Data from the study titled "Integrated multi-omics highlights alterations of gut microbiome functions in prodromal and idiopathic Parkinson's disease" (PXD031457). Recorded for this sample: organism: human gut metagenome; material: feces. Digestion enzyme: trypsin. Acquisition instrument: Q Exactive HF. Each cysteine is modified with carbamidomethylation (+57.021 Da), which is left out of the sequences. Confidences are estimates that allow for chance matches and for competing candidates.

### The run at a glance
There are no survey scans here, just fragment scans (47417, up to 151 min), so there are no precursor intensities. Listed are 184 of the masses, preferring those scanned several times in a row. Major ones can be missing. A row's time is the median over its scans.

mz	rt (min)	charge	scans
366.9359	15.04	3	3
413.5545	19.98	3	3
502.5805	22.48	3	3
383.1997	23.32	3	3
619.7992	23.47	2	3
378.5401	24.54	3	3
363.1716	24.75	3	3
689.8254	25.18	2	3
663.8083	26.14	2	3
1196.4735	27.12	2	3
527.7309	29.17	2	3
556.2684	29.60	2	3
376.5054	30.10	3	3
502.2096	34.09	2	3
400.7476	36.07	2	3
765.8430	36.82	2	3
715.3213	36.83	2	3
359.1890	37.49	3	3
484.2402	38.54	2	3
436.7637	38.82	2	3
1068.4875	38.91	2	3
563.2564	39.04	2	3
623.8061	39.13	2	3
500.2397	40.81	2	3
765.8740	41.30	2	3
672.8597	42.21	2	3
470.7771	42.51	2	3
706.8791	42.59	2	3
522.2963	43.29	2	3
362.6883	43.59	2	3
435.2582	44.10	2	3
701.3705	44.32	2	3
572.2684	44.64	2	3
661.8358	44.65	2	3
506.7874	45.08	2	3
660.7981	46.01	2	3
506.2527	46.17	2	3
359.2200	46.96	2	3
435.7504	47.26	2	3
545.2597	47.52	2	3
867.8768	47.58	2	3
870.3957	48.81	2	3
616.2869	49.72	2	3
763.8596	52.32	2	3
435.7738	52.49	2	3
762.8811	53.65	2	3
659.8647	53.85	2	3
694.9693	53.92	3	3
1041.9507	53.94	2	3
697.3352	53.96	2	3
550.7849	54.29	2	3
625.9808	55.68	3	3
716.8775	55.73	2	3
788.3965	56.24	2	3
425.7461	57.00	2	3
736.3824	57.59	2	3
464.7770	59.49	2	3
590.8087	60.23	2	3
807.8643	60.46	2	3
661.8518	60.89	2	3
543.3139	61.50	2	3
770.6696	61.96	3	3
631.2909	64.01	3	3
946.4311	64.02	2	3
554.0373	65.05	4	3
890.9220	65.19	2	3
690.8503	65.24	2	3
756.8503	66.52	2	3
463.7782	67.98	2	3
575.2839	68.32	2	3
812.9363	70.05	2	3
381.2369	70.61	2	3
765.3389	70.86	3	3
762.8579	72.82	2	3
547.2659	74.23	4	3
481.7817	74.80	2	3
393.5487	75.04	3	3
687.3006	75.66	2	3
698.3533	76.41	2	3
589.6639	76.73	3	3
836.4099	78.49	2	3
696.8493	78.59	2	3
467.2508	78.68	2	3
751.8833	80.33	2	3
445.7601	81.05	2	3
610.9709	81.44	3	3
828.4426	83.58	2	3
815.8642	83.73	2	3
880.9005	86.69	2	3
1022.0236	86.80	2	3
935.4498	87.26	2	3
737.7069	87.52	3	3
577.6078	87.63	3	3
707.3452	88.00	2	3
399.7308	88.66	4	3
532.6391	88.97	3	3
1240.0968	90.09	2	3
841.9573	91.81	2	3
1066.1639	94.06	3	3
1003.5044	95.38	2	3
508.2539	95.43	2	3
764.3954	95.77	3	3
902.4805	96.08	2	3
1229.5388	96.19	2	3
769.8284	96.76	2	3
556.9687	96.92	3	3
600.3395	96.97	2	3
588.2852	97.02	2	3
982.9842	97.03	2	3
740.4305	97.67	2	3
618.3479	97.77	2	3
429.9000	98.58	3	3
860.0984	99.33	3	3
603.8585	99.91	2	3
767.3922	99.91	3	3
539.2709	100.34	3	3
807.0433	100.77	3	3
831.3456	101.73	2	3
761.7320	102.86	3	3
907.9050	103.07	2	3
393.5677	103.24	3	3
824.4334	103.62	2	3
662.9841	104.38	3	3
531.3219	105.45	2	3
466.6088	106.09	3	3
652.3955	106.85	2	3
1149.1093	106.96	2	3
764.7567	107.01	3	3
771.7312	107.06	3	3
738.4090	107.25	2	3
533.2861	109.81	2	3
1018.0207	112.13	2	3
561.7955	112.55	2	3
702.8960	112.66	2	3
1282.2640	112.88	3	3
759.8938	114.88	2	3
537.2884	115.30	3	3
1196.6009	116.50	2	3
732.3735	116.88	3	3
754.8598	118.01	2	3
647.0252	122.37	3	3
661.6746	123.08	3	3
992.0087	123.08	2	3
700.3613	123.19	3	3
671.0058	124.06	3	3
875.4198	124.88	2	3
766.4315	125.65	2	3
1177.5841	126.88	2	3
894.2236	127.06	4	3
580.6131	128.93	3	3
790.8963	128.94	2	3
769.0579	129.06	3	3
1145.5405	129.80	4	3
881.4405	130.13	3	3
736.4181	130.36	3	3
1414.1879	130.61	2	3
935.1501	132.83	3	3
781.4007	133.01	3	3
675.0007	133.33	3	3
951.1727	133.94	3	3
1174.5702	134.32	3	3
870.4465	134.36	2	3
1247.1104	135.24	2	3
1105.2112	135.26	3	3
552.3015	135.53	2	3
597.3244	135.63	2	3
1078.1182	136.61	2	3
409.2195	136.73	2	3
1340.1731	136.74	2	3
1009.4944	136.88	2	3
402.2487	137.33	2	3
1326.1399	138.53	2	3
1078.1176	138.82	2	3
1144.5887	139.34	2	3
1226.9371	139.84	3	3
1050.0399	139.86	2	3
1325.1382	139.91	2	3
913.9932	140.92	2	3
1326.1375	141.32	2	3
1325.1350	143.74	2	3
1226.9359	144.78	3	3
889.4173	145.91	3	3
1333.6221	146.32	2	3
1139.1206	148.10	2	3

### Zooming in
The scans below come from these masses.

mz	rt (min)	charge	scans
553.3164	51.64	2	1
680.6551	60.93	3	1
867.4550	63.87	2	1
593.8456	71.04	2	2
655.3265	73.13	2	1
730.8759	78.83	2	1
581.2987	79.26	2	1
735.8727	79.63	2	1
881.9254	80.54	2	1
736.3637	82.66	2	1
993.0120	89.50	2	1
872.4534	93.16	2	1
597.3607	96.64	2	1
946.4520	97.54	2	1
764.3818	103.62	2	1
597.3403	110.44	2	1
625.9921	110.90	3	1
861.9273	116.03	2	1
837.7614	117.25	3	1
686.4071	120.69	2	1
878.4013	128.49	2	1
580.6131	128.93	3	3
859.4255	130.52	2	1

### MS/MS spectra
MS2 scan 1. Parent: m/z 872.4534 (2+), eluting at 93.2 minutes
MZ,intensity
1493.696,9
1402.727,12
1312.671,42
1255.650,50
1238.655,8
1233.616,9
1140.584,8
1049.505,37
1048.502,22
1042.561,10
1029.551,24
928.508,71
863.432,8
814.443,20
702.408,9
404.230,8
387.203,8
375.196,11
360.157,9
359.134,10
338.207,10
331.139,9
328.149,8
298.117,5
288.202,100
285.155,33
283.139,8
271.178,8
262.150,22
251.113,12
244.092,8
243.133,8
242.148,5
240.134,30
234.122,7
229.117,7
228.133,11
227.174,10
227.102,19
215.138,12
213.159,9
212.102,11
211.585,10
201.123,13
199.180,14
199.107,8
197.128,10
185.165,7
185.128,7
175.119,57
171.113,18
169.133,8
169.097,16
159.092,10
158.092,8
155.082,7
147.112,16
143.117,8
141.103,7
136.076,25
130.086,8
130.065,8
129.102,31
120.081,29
Peptide: LGNFGPETPETLIAER
Match confidence: 0.99
Assignments: {"175.119": "y1", "375.196": "y3", "702.408": "y6", "928.508": "y8", "1029.551": "y9", "1255.650": "y11", "1312.671": "y12", "171.113": "b2", "285.155": "b3", "158.092": "y1-NH3", "1140.584": "y10-H2O", "143.117": "a2", "328.149": "internal PET", "120.081": "F immonium"}

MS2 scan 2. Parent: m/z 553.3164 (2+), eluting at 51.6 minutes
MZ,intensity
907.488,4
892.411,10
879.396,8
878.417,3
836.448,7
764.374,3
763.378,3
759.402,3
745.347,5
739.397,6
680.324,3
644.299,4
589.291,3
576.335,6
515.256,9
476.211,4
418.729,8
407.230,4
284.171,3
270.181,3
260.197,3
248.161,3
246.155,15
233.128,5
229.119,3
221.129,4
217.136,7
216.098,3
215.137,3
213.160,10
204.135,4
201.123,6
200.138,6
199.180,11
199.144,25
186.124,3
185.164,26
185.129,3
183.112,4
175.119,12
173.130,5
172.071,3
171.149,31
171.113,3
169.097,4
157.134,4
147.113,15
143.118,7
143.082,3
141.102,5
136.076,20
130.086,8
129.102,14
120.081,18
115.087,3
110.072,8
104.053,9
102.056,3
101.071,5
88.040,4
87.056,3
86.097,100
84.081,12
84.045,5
Peptide: VVAPYTNITK
Match confidence: 0.90
Assignments: {"147.113": "y1", "248.161": "y2", "576.335": "y5", "739.397": "y6", "836.448": "y7", "418.729": "y7 2+", "907.488": "y8", "199.144": "b2", "270.181": "b3", "129.102": "y1-H2O", "130.086": "y1-NH3", "171.149": "a2", "141.102": "internal AP-CO", "143.118": "internal VA-CO", "169.097": "internal AP", "171.113": "internal VA", "215.137": "internal IT", "216.098": "internal TN", "476.211": "internal PYTN", "84.081": "K-NH3 immonium", "86.097": "L/I immonium", "87.056": "N immonium", "136.076": "Y immonium"}

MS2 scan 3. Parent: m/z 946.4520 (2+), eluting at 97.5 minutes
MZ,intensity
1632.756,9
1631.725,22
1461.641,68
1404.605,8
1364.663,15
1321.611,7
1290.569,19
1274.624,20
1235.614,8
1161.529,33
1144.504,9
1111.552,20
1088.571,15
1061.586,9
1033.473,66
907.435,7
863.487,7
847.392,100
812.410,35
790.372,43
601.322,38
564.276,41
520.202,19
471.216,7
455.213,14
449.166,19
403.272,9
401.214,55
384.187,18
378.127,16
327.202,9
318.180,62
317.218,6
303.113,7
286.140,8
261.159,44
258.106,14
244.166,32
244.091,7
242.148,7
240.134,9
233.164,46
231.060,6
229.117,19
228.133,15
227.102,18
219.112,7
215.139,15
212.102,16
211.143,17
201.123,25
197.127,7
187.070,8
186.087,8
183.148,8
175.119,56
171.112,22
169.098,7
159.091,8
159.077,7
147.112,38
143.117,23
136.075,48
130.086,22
Peptide: FLGIGNEQWGPEYPER
Match confidence: 0.99
Assignments: {"175.119": "y1", "401.214": "y3", "564.276": "y4", "790.372": "y6", "847.392": "y7", "1033.473": "y8", "1161.529": "y9", "1290.569": "y10", "1404.605": "y11", "1461.641": "y12", "1631.725": "y14", "261.159": "b2", "318.180": "b3", "384.187": "y3-NH3", "1144.504": "y9-NH3", "233.164": "a2", "143.117": "internal LG-CO", "171.112": "internal LG", "227.102": "internal PE", "228.133": "internal GIG", "244.091": "internal NE", "258.106": "internal EQ", "136.075": "Y immonium", "159.091": "W immonium"}

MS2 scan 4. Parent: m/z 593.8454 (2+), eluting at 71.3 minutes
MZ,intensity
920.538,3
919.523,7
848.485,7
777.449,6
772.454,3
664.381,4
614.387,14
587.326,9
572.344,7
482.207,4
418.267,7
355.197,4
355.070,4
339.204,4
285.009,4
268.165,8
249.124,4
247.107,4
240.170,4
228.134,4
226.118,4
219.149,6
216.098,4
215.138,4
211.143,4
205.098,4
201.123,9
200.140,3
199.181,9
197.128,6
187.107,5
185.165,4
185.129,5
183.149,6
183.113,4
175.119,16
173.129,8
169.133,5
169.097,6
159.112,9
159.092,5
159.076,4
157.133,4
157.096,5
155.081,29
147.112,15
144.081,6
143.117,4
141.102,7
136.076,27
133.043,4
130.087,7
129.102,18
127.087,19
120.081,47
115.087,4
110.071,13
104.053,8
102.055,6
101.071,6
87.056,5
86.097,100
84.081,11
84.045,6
Peptide: GPLAAYPVTGIK
Match confidence: 0.99
Assignments: {"147.112": "y1", "418.267": "y4", "614.387": "y6", "777.449": "y7", "848.485": "y8", "919.523": "y9", "155.081": "b2", "268.165": "b3", "339.204": "b4", "129.102": "y1-H2O", "130.087": "y1-NH3", "127.087": "a2", "240.170": "a3", "157.133": "internal LA-CO", "159.076": "internal TG", "169.133": "internal PV-CO", "173.129": "internal VT-CO", "183.113": "internal VT-H2O", "183.149": "internal PL-CO", "185.129": "internal LA", "197.128": "internal PV", "201.123": "internal VT", "211.143": "internal PL", "355.197": "internal PVTG", "84.081": "K-NH3 immonium", "86.097": "L/I immonium", "136.076": "Y immonium"}

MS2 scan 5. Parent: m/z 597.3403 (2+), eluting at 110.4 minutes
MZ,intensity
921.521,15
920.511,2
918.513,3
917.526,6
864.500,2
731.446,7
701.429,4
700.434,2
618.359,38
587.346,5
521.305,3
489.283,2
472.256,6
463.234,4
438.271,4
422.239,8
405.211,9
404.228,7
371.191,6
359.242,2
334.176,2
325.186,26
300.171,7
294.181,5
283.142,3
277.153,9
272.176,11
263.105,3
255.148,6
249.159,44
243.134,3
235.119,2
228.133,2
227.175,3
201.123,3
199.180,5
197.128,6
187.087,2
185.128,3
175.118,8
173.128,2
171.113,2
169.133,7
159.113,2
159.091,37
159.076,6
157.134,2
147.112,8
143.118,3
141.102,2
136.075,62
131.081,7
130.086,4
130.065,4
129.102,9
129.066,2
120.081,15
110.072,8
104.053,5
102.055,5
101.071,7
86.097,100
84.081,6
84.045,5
Peptide: YIWLPVQFK
Match confidence: 0.99
Assignments: {"147.112": "y1", "294.181": "y2", "422.239": "y3", "521.305": "y4", "618.359": "y5", "731.446": "y6", "917.526": "y7", "277.153": "b2", "463.234": "b3", "129.102": "y1-H2O", "130.086": "y1-NH3", "404.228": "y3-H2O", "405.211": "y3-NH3", "249.159": "a2", "169.133": "internal PV-CO", "197.128": "internal PV", "228.133": "internal VQ", "272.176": "internal IW-CO", "300.171": "internal IW", "325.186": "internal PVQ", "438.271": "internal LPVQ", "472.256": "internal PVQF", "84.045": "Q-NH3 immonium", "84.081": "K-NH3 immonium", "86.097": "L/I immonium", "101.071": "Q immonium", "120.081": "F immonium", "136.075": "Y immonium", "159.091": "W immonium"}

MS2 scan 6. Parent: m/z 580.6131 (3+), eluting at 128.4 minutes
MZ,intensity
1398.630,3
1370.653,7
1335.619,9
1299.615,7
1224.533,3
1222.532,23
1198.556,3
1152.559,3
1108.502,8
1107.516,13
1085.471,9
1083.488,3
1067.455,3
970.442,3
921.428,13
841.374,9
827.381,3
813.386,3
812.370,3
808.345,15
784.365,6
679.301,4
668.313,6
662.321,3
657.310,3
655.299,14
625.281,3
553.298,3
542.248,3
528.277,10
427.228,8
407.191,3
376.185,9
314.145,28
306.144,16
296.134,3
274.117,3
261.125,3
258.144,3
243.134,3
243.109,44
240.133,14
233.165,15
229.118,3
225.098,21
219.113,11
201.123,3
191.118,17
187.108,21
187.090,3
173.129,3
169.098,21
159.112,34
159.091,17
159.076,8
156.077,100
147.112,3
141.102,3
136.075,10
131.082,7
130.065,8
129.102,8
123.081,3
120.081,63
Peptide: VSAFIDWIEETIASH and a sodium ion in place of a proton (+21.982 Da), position not fixed by the fragments
Match confidence: 0.90
Assignments: {"156.077": "y1", "243.109": "y2", "314.145": "y3", "427.228": "y4", "528.277": "y5", "679.301": "y6", "808.345": "y7", "921.428": "y8", "1107.516": "y9", "1222.532": "y10", "1335.619": "y11", "668.313": "y11 2+", "187.108": "b2", "258.144": "b3", "225.098": "y2-H2O", "296.134": "y3-H2O", "169.098": "b2-H2O", "240.133": "b3-H2O", "159.112": "a2", "131.082": "internal SA-CO", "159.076": "internal SA", "191.118": "internal AF-CO", "201.123": "internal ID-CO", "219.113": "internal AF", "229.118": "internal ID", "243.134": "internal IE", "306.144": "internal SAF", "376.185": "internal FID", "120.081": "F immonium", "159.091": "W immonium"}

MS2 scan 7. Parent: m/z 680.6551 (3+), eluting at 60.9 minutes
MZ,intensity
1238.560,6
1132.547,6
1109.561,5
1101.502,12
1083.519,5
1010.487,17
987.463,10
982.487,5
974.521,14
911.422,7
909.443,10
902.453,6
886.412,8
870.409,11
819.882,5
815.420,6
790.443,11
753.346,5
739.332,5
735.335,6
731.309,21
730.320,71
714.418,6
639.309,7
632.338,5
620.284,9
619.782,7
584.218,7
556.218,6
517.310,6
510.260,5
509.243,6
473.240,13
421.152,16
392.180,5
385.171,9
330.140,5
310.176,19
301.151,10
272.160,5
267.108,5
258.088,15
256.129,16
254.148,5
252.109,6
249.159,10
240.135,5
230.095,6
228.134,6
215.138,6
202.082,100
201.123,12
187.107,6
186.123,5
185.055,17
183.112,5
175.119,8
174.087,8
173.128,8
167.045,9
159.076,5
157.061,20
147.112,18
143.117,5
Peptide: SNVTGITEHNTGVPCYYK
Match confidence: 0.99
Assignments: {"147.112": "y1", "310.176": "y2", "473.240": "y3", "730.320": "y5", "886.412": "y7", "987.463": "y8", "1101.502": "y9", "1238.560": "y10", "619.782": "y10 2+", "819.882": "y14 2+", "870.409": "y15 2+", "202.082": "b2", "301.151": "b3", "911.422": "y16-NH3 2+", "185.055": "b2-NH3", "385.171": "b4-NH3", "174.087": "a2", "159.076": "internal TG", "173.128": "internal VT-CO", "183.112": "internal VT-H2O", "201.123": "internal VT", "215.138": "internal IT", "230.095": "internal PC-CO", "252.109": "internal HN", "254.148": "internal GVP", "258.088": "internal PC", "267.108": "internal EH", "272.160": "internal TGI", "421.152": "internal PCY", "584.218": "internal PCYY", "620.284": "y10 2+ isotope"}

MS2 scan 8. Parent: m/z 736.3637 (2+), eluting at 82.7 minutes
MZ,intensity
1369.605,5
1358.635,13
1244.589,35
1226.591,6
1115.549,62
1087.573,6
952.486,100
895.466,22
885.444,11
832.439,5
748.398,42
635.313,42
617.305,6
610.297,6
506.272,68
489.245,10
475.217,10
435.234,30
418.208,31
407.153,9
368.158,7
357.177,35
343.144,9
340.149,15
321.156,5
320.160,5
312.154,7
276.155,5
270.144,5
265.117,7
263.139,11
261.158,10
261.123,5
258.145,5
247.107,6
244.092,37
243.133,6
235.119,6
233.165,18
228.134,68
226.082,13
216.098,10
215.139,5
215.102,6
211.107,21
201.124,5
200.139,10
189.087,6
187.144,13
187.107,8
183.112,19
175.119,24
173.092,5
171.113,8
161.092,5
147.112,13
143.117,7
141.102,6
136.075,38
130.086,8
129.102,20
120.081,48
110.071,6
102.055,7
Peptide: INQ(+0.98)YGFIEAPYR
Match confidence: 0.99
Assignments: {"175.119": "y1", "435.234": "y3", "506.272": "y4", "635.313": "y5", "748.398": "y6", "895.466": "y7", "952.486": "y8", "1115.549": "y9", "1244.589": "y10", "1358.635": "y11", "228.134": "b2", "357.177": "b3", "321.156": "y2-NH3", "418.208": "y3-NH3", "489.245": "y4-NH3", "617.305": "y5-H2O", "1226.591": "y10-H2O", "211.107": "b2-NH3", "340.149": "b3-NH3", "200.139": "a2", "215.139": "internal IE-CO", "216.098": "internal NQ(+0.98)-CO", "233.165": "internal FI-CO", "243.133": "internal IE", "244.092": "internal NQ(+0.98)", "261.123": "internal PY", "261.158": "internal FI", "368.158": "internal YGF", "407.153": "internal NQ(+0.98)Y", "102.055": "E immonium", "120.081": "F immonium", "136.075": "Y immonium"}

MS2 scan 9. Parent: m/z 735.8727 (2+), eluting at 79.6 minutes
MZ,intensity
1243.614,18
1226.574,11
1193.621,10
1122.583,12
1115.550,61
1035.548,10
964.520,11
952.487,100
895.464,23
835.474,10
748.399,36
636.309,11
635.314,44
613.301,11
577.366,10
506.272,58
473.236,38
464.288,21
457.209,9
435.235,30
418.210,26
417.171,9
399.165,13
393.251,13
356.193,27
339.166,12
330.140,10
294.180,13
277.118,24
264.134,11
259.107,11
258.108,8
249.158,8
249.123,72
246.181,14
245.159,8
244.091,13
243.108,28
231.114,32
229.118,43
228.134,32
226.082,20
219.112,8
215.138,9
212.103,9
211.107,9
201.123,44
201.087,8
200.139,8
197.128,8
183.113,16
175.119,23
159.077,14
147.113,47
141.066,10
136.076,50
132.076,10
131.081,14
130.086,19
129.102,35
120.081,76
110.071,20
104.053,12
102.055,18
Compared with scan 8, this peptide measures about 0.98 Da lighter. Recurring here: scan 8's y1, y3, y4, y5, y6, y7, y8 and y9. Shifted by that mass: scan 8's b3 to 356.193, y10 to 1243.614.
Peptide: INQYGFIEAPYR
Match confidence: 0.99
Assignments: {"175.119": "y1", "435.235": "y3", "506.272": "y4", "635.314": "y5", "748.399": "y6", "895.464": "y7", "952.487": "y8", "1115.550": "y9", "1243.614": "y10", "228.134": "b2", "356.193": "b3", "418.210": "y3-NH3", "1226.574": "y10-NH3", "613.301": "y10-H2O 2+", "211.107": "b2-NH3", "339.166": "b3-NH3", "200.139": "a2", "201.087": "internal EA", "243.108": "internal NQ", "102.055": "E immonium", "120.081": "F immonium", "136.076": "Y immonium"}

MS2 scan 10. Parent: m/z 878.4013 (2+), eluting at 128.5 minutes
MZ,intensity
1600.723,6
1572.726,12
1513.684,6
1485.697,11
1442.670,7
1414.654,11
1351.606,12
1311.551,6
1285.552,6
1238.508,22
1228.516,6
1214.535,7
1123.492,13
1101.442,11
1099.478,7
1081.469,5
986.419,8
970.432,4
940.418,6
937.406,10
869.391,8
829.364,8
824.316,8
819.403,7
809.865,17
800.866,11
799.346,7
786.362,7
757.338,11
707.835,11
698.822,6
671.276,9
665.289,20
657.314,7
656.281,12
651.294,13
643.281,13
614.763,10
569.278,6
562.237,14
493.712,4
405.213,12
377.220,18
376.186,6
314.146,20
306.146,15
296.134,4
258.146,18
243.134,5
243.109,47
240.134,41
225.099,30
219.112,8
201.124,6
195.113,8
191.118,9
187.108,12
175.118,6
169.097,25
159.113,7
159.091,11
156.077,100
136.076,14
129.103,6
Relative to scan 6, this peptide measures about 15.97 Da heavier. Recurring here: scan 6's b2, b3, y1, y2 and y3. Shifted by that mass: scan 6's y7 to 824.316, y8 to 937.406, y9 to 1123.492, y10 to 1238.508, y11 to 1351.606.
Peptide: VSAFIDWIEETIASH and a calcium ion in place of two protons (+37.947 Da), position not fixed by the fragments
Match confidence: 0.90
Assignments: {"156.077": "y1", "243.109": "y2", "314.146": "y3", "657.314": "y6", "824.316": "y7", "937.406": "y8", "1123.492": "y9", "562.237": "y9 2+", "1238.508": "y10", "1351.606": "y11", "187.108": "b2", "258.146": "b3", "405.213": "b4", "819.403": "b7", "1099.478": "b9", "1228.516": "b10", "1442.670": "b12", "1513.684": "b13", "1600.723": "b14", "225.099": "y2-H2O", "296.134": "y3-H2O", "169.097": "b2-H2O", "240.134": "b3-H2O", "1081.469": "b9-H2O", "1311.551": "b11-H2O", "159.113": "a2", "377.220": "a4", "1414.654": "a12", "1485.697": "a13", "1572.726": "a14", "869.391": "p-H2O 2+", "191.118": "internal AF-CO", "219.112": "internal AF", "306.146": "internal SAF", "376.186": "internal FID", "159.091": "W immonium"}

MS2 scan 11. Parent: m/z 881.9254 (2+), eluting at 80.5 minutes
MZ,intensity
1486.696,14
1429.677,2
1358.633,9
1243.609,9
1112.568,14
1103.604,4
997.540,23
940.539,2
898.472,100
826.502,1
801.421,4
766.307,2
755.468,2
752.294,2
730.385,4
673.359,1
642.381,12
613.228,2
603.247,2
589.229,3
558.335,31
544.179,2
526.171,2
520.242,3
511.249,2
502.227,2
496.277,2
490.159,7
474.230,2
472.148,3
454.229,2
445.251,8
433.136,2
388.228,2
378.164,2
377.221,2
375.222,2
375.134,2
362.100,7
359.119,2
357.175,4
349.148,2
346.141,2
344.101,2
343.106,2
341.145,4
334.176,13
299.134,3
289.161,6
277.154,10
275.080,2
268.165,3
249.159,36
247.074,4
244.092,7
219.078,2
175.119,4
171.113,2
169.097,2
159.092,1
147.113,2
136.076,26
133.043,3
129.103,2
Peptide: YIGADMDVPAGDIGVGGR
Match confidence: 0.99
Assignments: {"175.119": "y1", "289.161": "y3", "388.228": "y4", "445.251": "y5", "558.335": "y6", "673.359": "y7", "730.385": "y8", "801.421": "y9", "898.472": "y10", "997.540": "y11", "1112.568": "y12", "1243.609": "y13", "1358.633": "y14", "1429.677": "y15", "1486.696": "y16", "277.154": "b2", "334.176": "b3", "520.242": "b5", "766.307": "b7", "502.227": "b5-H2O", "249.159": "a2", "169.097": "internal PA", "171.113": "internal IG", "219.078": "internal DM-CO", "244.092": "internal GAD", "247.074": "internal DM", "268.165": "internal VPA", "341.145": "internal PAGD", "346.141": "internal MDV", "357.175": "internal IGAD", "362.100": "internal DMD", "375.134": "internal GADM", "433.136": "internal ADMD", "454.229": "internal PAGDI", "511.249": "internal PAGDIG", "136.076": "Y immonium"}

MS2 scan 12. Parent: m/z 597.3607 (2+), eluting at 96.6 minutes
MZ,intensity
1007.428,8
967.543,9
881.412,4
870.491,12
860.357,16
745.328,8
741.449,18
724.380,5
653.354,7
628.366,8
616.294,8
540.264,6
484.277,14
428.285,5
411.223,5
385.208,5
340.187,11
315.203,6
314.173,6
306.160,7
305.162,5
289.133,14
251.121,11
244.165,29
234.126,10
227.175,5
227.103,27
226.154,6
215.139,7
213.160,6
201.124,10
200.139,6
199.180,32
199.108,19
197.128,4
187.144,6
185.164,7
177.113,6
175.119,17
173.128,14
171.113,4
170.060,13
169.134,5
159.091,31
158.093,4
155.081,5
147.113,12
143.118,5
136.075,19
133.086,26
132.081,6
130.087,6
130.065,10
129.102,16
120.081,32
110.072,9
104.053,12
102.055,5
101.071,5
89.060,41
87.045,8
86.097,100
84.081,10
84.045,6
Peptide: LIPELAELAPK
Match confidence: 0.99
Assignments: {"147.113": "y1", "244.165": "y2", "315.203": "y3", "428.285": "y4", "628.366": "y6", "741.449": "y7", "870.491": "y8", "967.543": "y9", "484.277": "y9 2+", "227.175": "b2", "129.102": "y1-H2O", "130.087": "y1-NH3", "226.154": "y2-H2O", "199.180": "a2", "314.173": "internal ELA", "340.187": "internal IPE", "385.208": "internal AELA", "411.223": "internal PELA", "540.264": "internal PELAE", "653.354": "internal PELAEL", "84.045": "E-H2O immonium", "84.081": "K-NH3 immonium", "86.097": "L/I immonium", "102.055": "E immonium"}

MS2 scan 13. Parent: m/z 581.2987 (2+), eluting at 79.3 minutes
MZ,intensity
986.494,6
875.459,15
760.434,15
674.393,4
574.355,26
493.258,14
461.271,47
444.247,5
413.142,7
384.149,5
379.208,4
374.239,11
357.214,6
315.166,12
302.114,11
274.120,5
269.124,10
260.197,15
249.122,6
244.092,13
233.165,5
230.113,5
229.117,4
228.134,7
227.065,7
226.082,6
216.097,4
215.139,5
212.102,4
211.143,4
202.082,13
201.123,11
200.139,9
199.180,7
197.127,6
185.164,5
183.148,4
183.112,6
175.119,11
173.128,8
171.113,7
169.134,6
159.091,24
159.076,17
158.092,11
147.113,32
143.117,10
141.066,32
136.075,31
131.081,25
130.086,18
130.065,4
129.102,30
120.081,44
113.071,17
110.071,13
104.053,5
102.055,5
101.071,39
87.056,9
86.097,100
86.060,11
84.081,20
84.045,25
Peptide: GTQDWLSNLK
Match confidence: 0.99
Assignments: {"147.113": "y1", "260.197": "y2", "374.239": "y3", "461.271": "y4", "574.355": "y5", "760.434": "y6", "875.459": "y7", "159.076": "b2", "129.102": "y1-H2O", "130.086": "y1-NH3", "357.214": "y3-NH3", "444.247": "y4-NH3", "986.494": "y8-NH3", "493.258": "y8-H2O 2+", "141.066": "b2-H2O", "269.124": "b3-H2O", "384.149": "b4-H2O", "131.081": "a2", "173.128": "internal LS-CO", "183.112": "internal LS-H2O", "200.139": "internal NL-CO", "201.123": "internal LS", "202.082": "internal SN", "212.102": "internal TQ-H2O", "216.097": "internal QD-CO", "228.134": "internal NL", "230.113": "internal TQ", "244.092": "internal QD", "274.120": "internal DW-CO", "302.114": "internal DW", "315.166": "internal LSN", "84.045": "Q-NH3 immonium", "84.081": "K-NH3 immonium", "86.097": "L/I immonium", "87.056": "N immonium", "101.071": "Q immonium", "159.091": "W immonium"}

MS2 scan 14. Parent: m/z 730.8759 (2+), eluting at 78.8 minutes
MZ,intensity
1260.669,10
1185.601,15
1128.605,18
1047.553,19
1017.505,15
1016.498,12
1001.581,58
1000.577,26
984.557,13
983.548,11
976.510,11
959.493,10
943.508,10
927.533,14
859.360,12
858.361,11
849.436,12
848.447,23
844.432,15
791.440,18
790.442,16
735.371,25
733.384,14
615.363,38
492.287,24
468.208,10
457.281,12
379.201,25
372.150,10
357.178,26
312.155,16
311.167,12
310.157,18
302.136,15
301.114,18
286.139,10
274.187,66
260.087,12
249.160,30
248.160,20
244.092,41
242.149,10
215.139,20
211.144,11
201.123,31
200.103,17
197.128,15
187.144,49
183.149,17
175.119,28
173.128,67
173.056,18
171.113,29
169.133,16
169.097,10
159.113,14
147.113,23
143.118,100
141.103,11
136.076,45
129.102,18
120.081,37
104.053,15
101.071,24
Peptide: GIDGAAQINEIMTK
Match confidence: 0.99
Assignments: {"147.113": "y1", "248.160": "y2", "379.201": "y3", "492.287": "y4", "735.371": "y6", "848.447": "y7", "976.510": "y8", "1047.553": "y9", "171.113": "b2", "286.139": "b3", "129.102": "y1-H2O", "959.493": "y8-NH3", "143.118": "a2", "200.103": "internal GAA", "244.092": "internal DGA", "357.178": "internal INE", "101.071": "Q immonium", "104.053": "M immonium"}

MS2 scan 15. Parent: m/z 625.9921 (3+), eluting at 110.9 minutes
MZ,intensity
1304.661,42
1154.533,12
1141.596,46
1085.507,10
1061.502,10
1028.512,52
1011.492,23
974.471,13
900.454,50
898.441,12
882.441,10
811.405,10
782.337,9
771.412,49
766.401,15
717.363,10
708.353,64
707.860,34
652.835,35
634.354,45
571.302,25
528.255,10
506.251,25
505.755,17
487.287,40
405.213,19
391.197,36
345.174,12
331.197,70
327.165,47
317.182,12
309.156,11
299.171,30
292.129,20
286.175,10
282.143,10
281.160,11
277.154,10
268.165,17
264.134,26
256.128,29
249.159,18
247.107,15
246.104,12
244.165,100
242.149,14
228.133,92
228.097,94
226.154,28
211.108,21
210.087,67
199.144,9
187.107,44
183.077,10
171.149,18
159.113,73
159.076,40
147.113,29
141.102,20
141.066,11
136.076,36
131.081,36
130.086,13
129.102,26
Peptide: ASSVVQYLQEHFGVSPK
Match confidence: 0.99
Assignments: {"147.113": "y1", "244.165": "y2", "331.197": "y3", "487.287": "y5", "634.354": "y6", "771.412": "y7", "900.454": "y8", "1028.512": "y9", "1141.596": "y10", "571.302": "y10 2+", "1304.661": "y11", "652.835": "y11 2+", "766.401": "y13 2+", "159.076": "b2", "345.174": "b4", "129.102": "y1-H2O", "130.086": "y1-NH3", "226.154": "y2-H2O", "882.441": "y8-H2O", "1011.492": "y9-NH3", "505.755": "y9-H2O 2+", "506.251": "y9-NH3 2+", "707.860": "y12-H2O 2+", "708.353": "y12-NH3 2+", "141.066": "b2-H2O", "228.097": "b3-H2O", "327.165": "b4-H2O", "131.081": "a2", "317.182": "a4", "159.113": "internal SV-CO", "171.149": "internal VV-CO", "187.107": "internal SV", "199.144": "internal VV", "228.133": "internal VQ", "242.149": "internal LQ", "249.159": "internal YL-CO", "264.134": "internal QY-CO", "268.165": "internal SVV-H2O", "277.154": "internal YL", "286.175": "internal SVV", "292.129": "internal QY", "391.197": "internal VQY", "405.213": "internal QYL", "136.076": "Y immonium"}

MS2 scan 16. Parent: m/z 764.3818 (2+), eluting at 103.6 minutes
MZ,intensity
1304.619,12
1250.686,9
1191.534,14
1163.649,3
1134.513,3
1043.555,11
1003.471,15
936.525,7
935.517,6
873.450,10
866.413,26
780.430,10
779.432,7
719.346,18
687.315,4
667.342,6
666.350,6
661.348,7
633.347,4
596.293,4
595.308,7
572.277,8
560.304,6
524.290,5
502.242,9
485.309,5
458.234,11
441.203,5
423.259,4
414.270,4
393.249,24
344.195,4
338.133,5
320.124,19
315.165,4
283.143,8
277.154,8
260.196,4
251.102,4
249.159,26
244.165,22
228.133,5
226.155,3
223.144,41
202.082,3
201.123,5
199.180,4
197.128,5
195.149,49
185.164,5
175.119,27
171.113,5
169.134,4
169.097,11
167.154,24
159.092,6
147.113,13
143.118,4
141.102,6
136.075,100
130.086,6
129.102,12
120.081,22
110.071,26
Peptide: SSYFGICDLAGLPK
Match confidence: 0.99
Assignments: {"147.113": "y1", "244.165": "y2", "414.270": "y4", "485.309": "y5", "873.450": "y8", "1043.555": "y10", "338.133": "b3", "129.102": "y1-H2O", "130.086": "y1-NH3", "226.155": "y2-H2O", "320.124": "b3-H2O", "120.081": "F immonium", "136.075": "Y immonium"}

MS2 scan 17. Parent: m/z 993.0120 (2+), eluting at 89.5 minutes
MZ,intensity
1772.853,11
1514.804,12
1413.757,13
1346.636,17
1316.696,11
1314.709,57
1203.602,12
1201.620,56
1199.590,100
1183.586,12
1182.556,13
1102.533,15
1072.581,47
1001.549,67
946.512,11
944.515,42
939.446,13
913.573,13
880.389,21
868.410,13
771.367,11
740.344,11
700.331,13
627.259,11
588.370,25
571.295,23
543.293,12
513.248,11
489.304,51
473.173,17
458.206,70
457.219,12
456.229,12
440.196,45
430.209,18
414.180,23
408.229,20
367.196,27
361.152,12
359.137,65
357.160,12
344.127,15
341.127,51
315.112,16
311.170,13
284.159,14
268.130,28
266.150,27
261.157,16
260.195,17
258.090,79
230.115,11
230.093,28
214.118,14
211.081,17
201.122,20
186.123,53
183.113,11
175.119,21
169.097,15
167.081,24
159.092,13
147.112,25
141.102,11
Peptide: NVPCTVIEAGPCVVTQIK
Match confidence: 0.99
Assignments: {"147.112": "y1", "260.195": "y2", "489.304": "y4", "588.370": "y5", "944.515": "y8", "1001.549": "y9", "1072.581": "y10", "1201.620": "y11", "1314.709": "y12", "1413.757": "y13", "1514.804": "y14", "214.118": "b2", "311.170": "b3", "186.123": "a2", "315.112": "internal GPC", "341.127": "internal PCT-H2O", "357.160": "internal VPC", "359.137": "internal PCT", "361.152": "internal CTV", "414.180": "internal GPCV", "456.229": "internal PCVV", "458.206": "internal VPCT", "700.331": "internal PCTVIE"}

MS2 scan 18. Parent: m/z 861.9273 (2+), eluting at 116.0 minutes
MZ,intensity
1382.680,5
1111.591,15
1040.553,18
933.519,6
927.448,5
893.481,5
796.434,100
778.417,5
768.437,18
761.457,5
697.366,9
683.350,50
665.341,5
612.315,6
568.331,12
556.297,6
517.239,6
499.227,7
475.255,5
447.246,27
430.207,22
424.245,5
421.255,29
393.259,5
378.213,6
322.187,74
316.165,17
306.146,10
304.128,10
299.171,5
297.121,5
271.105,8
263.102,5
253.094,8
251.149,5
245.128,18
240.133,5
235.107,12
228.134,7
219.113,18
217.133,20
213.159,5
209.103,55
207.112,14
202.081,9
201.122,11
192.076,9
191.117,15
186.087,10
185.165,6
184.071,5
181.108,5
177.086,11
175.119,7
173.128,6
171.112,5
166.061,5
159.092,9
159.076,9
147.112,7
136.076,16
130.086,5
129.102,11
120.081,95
Peptide: AHLVFDLPFANSSFAS
Match confidence: 0.99
Assignments: {"177.086": "y2", "209.103": "b2", "322.187": "b3", "421.255": "b4", "683.350": "b6", "796.434": "b7", "893.481": "b8", "447.246": "b8 2+", "1040.553": "b9", "1111.591": "b10", "556.297": "b10 2+", "159.076": "y2-H2O", "306.146": "y3-H2O", "665.341": "b6-H2O", "778.417": "b7-H2O", "1382.680": "b13-NH3", "181.108": "a2", "393.259": "a4", "768.437": "a7", "184.071": "internal NS-H2O", "185.165": "internal LV-CO", "186.087": "internal AN", "191.117": "internal FA-CO", "202.081": "internal NS", "207.112": "internal SF-CO", "213.159": "internal LV", "217.133": "internal PF-CO", "219.113": "internal FA", "235.107": "internal SF", "245.128": "internal PF", "251.149": "internal HL", "263.102": "internal FD", "316.165": "internal PFA", "430.207": "internal PFAN", "475.255": "internal LVFD", "517.239": "internal PFANS", "120.081": "F immonium"}

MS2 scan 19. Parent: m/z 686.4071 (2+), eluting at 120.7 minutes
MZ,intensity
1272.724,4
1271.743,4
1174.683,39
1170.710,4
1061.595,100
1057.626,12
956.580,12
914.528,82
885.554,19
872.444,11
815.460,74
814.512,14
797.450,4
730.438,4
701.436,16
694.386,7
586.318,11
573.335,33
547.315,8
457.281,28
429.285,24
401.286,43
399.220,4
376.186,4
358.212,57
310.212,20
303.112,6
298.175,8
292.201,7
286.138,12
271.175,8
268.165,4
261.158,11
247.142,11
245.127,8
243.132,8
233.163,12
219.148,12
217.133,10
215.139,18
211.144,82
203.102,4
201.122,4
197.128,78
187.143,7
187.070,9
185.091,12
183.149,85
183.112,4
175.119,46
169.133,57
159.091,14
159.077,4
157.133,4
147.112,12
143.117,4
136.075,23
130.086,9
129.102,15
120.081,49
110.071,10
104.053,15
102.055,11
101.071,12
Peptide: VPLFVNKGDIIR selected as M+1
Match confidence: 0.90
Assignments: {"175.119": "y1", "401.286": "y3", "573.335": "y5", "701.436": "y6", "815.460": "y7", "914.528": "y8", "1061.595": "y9", "1174.683": "y10", "1271.743": "y11", "197.128": "b2", "310.212": "b3", "457.281": "b4", "271.175": "y2-NH3", "797.450": "y7-H2O", "292.201": "b3-H2O", "169.133": "a2", "429.285": "a4", "183.149": "internal PL-CO", "211.144": "internal PL", "219.148": "internal FV-CO", "233.163": "internal LF-CO", "247.142": "internal FV", "261.158": "internal LF", "286.138": "internal GDI", "358.212": "internal PLF", "399.220": "internal GDII", "120.081": "F immonium"}

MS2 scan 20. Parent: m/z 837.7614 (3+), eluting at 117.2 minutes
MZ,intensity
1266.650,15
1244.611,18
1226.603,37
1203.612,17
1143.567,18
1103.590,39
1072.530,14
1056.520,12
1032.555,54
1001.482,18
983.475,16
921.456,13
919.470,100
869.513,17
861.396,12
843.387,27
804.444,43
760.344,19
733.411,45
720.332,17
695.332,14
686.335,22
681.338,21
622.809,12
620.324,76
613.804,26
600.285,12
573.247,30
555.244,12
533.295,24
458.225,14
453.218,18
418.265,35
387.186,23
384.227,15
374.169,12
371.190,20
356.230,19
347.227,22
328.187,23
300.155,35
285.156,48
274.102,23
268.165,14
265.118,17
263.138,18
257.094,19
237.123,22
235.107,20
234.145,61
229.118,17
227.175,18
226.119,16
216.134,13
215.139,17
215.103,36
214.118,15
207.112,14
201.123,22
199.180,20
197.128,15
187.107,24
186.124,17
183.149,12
Peptide: GLNVNDKNGTAGTYAIDAISDAISK selected as M+3
Match confidence: 0.98
Assignments: {"234.145": "y2", "347.227": "y3", "418.265": "y4", "533.295": "y5", "620.324": "y6", "733.411": "y7", "804.444": "y8", "919.470": "y9", "1032.555": "y10", "1103.590": "y11", "1266.650": "y12", "285.156": "b3", "384.227": "b4", "216.134": "y2-H2O", "201.123": "y4-NH3 2+", "356.230": "a4", "186.124": "internal NV-CO", "207.112": "internal YA-CO", "214.118": "internal NV", "229.118": "internal ID", "235.107": "internal YA", "237.123": "internal TY-CO", "265.118": "internal TY", "274.102": "internal SDA", "300.155": "internal AID", "371.190": "internal AIDA", "387.186": "internal DAIS"}

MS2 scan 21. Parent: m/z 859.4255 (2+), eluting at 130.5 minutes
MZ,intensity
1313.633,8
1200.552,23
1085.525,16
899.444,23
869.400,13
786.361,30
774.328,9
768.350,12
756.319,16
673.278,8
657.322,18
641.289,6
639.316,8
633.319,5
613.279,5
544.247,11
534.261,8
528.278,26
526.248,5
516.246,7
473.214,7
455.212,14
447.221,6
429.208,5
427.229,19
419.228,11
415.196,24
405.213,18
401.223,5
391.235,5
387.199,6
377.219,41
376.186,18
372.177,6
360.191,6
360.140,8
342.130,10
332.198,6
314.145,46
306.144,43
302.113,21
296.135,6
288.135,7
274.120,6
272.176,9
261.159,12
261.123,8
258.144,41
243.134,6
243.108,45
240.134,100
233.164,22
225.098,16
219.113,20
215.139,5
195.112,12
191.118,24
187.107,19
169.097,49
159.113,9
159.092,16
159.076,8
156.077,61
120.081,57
Against scan 6, the neutral mass is about 21.98 Da lighter. The peaks in common include scan 6's b2, b3, y1, y2, y3, y4 and y5. Moved by the same mass: that scan's y6 to 657.322, y7 to 786.361, y8 to 899.444, y9 to 1085.525, y10 to 1200.552.
Peptide: VSAFIDWIEETIASH
Match confidence: 0.99
Assignments: {"156.077": "y1", "243.108": "y2", "314.145": "y3", "427.229": "y4", "528.278": "y5", "657.322": "y6", "786.361": "y7", "899.444": "y8", "1085.525": "y9", "1200.552": "y10", "1313.633": "y11", "187.107": "b2", "258.144": "b3", "405.213": "b4", "633.319": "b6", "225.098": "y2-H2O", "296.135": "y3-H2O", "768.350": "y7-H2O", "534.261": "y9-H2O 2+", "169.097": "b2-H2O", "240.134": "b3-H2O", "387.199": "b4-H2O", "159.113": "a2", "377.219": "a4", "159.076": "internal SA", "191.118": "internal AF-CO", "215.139": "internal TI", "219.113": "internal AF", "233.164": "internal FI-CO", "243.134": "internal IE", "261.159": "internal FI", "274.120": "internal DW-CO", "288.135": "internal SAF-H2O", "302.113": "internal DW", "306.144": "internal SAF", "332.198": "internal AFI", "342.130": "internal EET-H2O", "360.140": "internal EET", "372.177": "internal IEE", "376.186": "internal FID", "415.196": "internal IDW", "419.228": "internal SAFI", "447.221": "internal AFID", "120.081": "F immonium", "159.092": "W immonium"}

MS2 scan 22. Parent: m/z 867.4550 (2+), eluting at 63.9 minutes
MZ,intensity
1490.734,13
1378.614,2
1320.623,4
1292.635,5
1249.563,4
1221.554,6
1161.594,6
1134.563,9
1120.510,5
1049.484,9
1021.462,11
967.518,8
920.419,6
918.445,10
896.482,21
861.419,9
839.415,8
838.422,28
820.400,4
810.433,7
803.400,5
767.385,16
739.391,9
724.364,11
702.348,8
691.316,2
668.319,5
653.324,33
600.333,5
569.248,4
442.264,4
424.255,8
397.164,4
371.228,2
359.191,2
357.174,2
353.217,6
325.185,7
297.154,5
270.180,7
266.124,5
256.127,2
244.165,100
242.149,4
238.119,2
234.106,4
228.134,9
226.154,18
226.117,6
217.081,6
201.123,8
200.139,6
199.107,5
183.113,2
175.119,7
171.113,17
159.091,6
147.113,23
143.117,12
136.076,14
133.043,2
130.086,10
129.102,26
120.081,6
Peptide: GIVTAMGHAPQAGLADPK
Match confidence: 0.99
Assignments: {"147.113": "y1", "244.165": "y2", "359.191": "y3", "600.333": "y6", "896.482": "y9", "967.518": "y10", "1161.594": "y12", "1292.635": "y13", "171.113": "b2", "270.180": "b3", "371.228": "b4", "442.264": "b5", "767.385": "b8", "838.422": "b9", "1134.563": "b12", "1490.734": "b16", "129.102": "y1-H2O", "130.086": "y1-NH3", "226.154": "y2-H2O", "353.217": "b4-H2O", "424.255": "b5-H2O", "143.117": "a2", "739.391": "a8", "183.113": "internal VT-H2O", "201.123": "internal VT", "226.117": "internal PQ", "242.149": "internal AGL", "266.124": "internal GHA", "297.154": "internal APQ", "357.174": "internal GLAD", "397.164": "internal AMGH"}

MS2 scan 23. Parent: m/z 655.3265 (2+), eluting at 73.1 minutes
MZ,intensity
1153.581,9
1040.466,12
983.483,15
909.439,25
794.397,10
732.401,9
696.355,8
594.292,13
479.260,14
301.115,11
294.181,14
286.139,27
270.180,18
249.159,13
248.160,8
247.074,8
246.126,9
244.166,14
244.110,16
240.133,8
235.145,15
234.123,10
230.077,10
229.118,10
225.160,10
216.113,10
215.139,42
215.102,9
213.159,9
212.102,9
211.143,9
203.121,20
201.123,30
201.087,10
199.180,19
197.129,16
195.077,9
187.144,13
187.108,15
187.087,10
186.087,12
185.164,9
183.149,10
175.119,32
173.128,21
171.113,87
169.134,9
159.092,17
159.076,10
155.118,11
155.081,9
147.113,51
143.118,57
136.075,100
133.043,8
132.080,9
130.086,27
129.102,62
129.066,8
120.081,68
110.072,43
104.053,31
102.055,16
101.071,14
Peptide: VAVMDTVDANFK
Match confidence: 0.99
Assignments: {"147.113": "y1", "294.181": "y2", "479.260": "y4", "594.292": "y5", "794.397": "y7", "909.439": "y8", "1040.466": "y9", "171.113": "b2", "270.180": "b3", "129.102": "y1-H2O", "130.086": "y1-NH3", "143.118": "a2", "286.139": "internal VDA", "301.115": "internal DAN", "104.053": "M immonium", "120.081": "F immonium"}

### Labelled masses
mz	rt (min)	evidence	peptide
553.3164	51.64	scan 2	VVAPYTNITK
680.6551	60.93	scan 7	SNVTGITEHNTGVPCYYK
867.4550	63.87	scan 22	GIVTAMGHAPQAGLADPK
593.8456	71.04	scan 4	GPLAAYPVTGIK
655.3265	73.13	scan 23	VAVMDTVDANFK
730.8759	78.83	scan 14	GIDGAAQINEIMTK
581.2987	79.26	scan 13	GTQDWLSNLK
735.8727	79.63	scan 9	INQYGFIEAPYR
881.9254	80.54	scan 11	YIGADMDVPAGDIGVGGR
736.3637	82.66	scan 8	INQ(+0.98)YGFIEAPYR
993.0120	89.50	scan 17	NVPCTVIEAGPCVVTQIK
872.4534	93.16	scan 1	LGNFGPETPETLIAER
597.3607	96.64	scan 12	LIPELAELAPK
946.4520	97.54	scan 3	FLGIGNEQWGPEYPER
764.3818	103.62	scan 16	SSYFGICDLAGLPK
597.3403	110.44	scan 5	YIWLPVQFK
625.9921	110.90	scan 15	ASSVVQYLQEHFGVSPK
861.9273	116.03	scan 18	AHLVFDLPFANSSFAS
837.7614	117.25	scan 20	GLNVNDKNGTAGTYAIDAISDAISK selected as M+3
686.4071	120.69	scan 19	VPLFVNKGDIIR selected as M+1
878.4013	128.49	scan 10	VSAFIDWIEETIASH with a calcium ion in place of two protons (+37.947 Da) (unlocalised)
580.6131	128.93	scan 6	VSAFIDWIEETIASH and a sodium ion in place of a proton (+21.982 Da), position not fixed by the fragments
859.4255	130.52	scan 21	VSAFIDWIEETIASH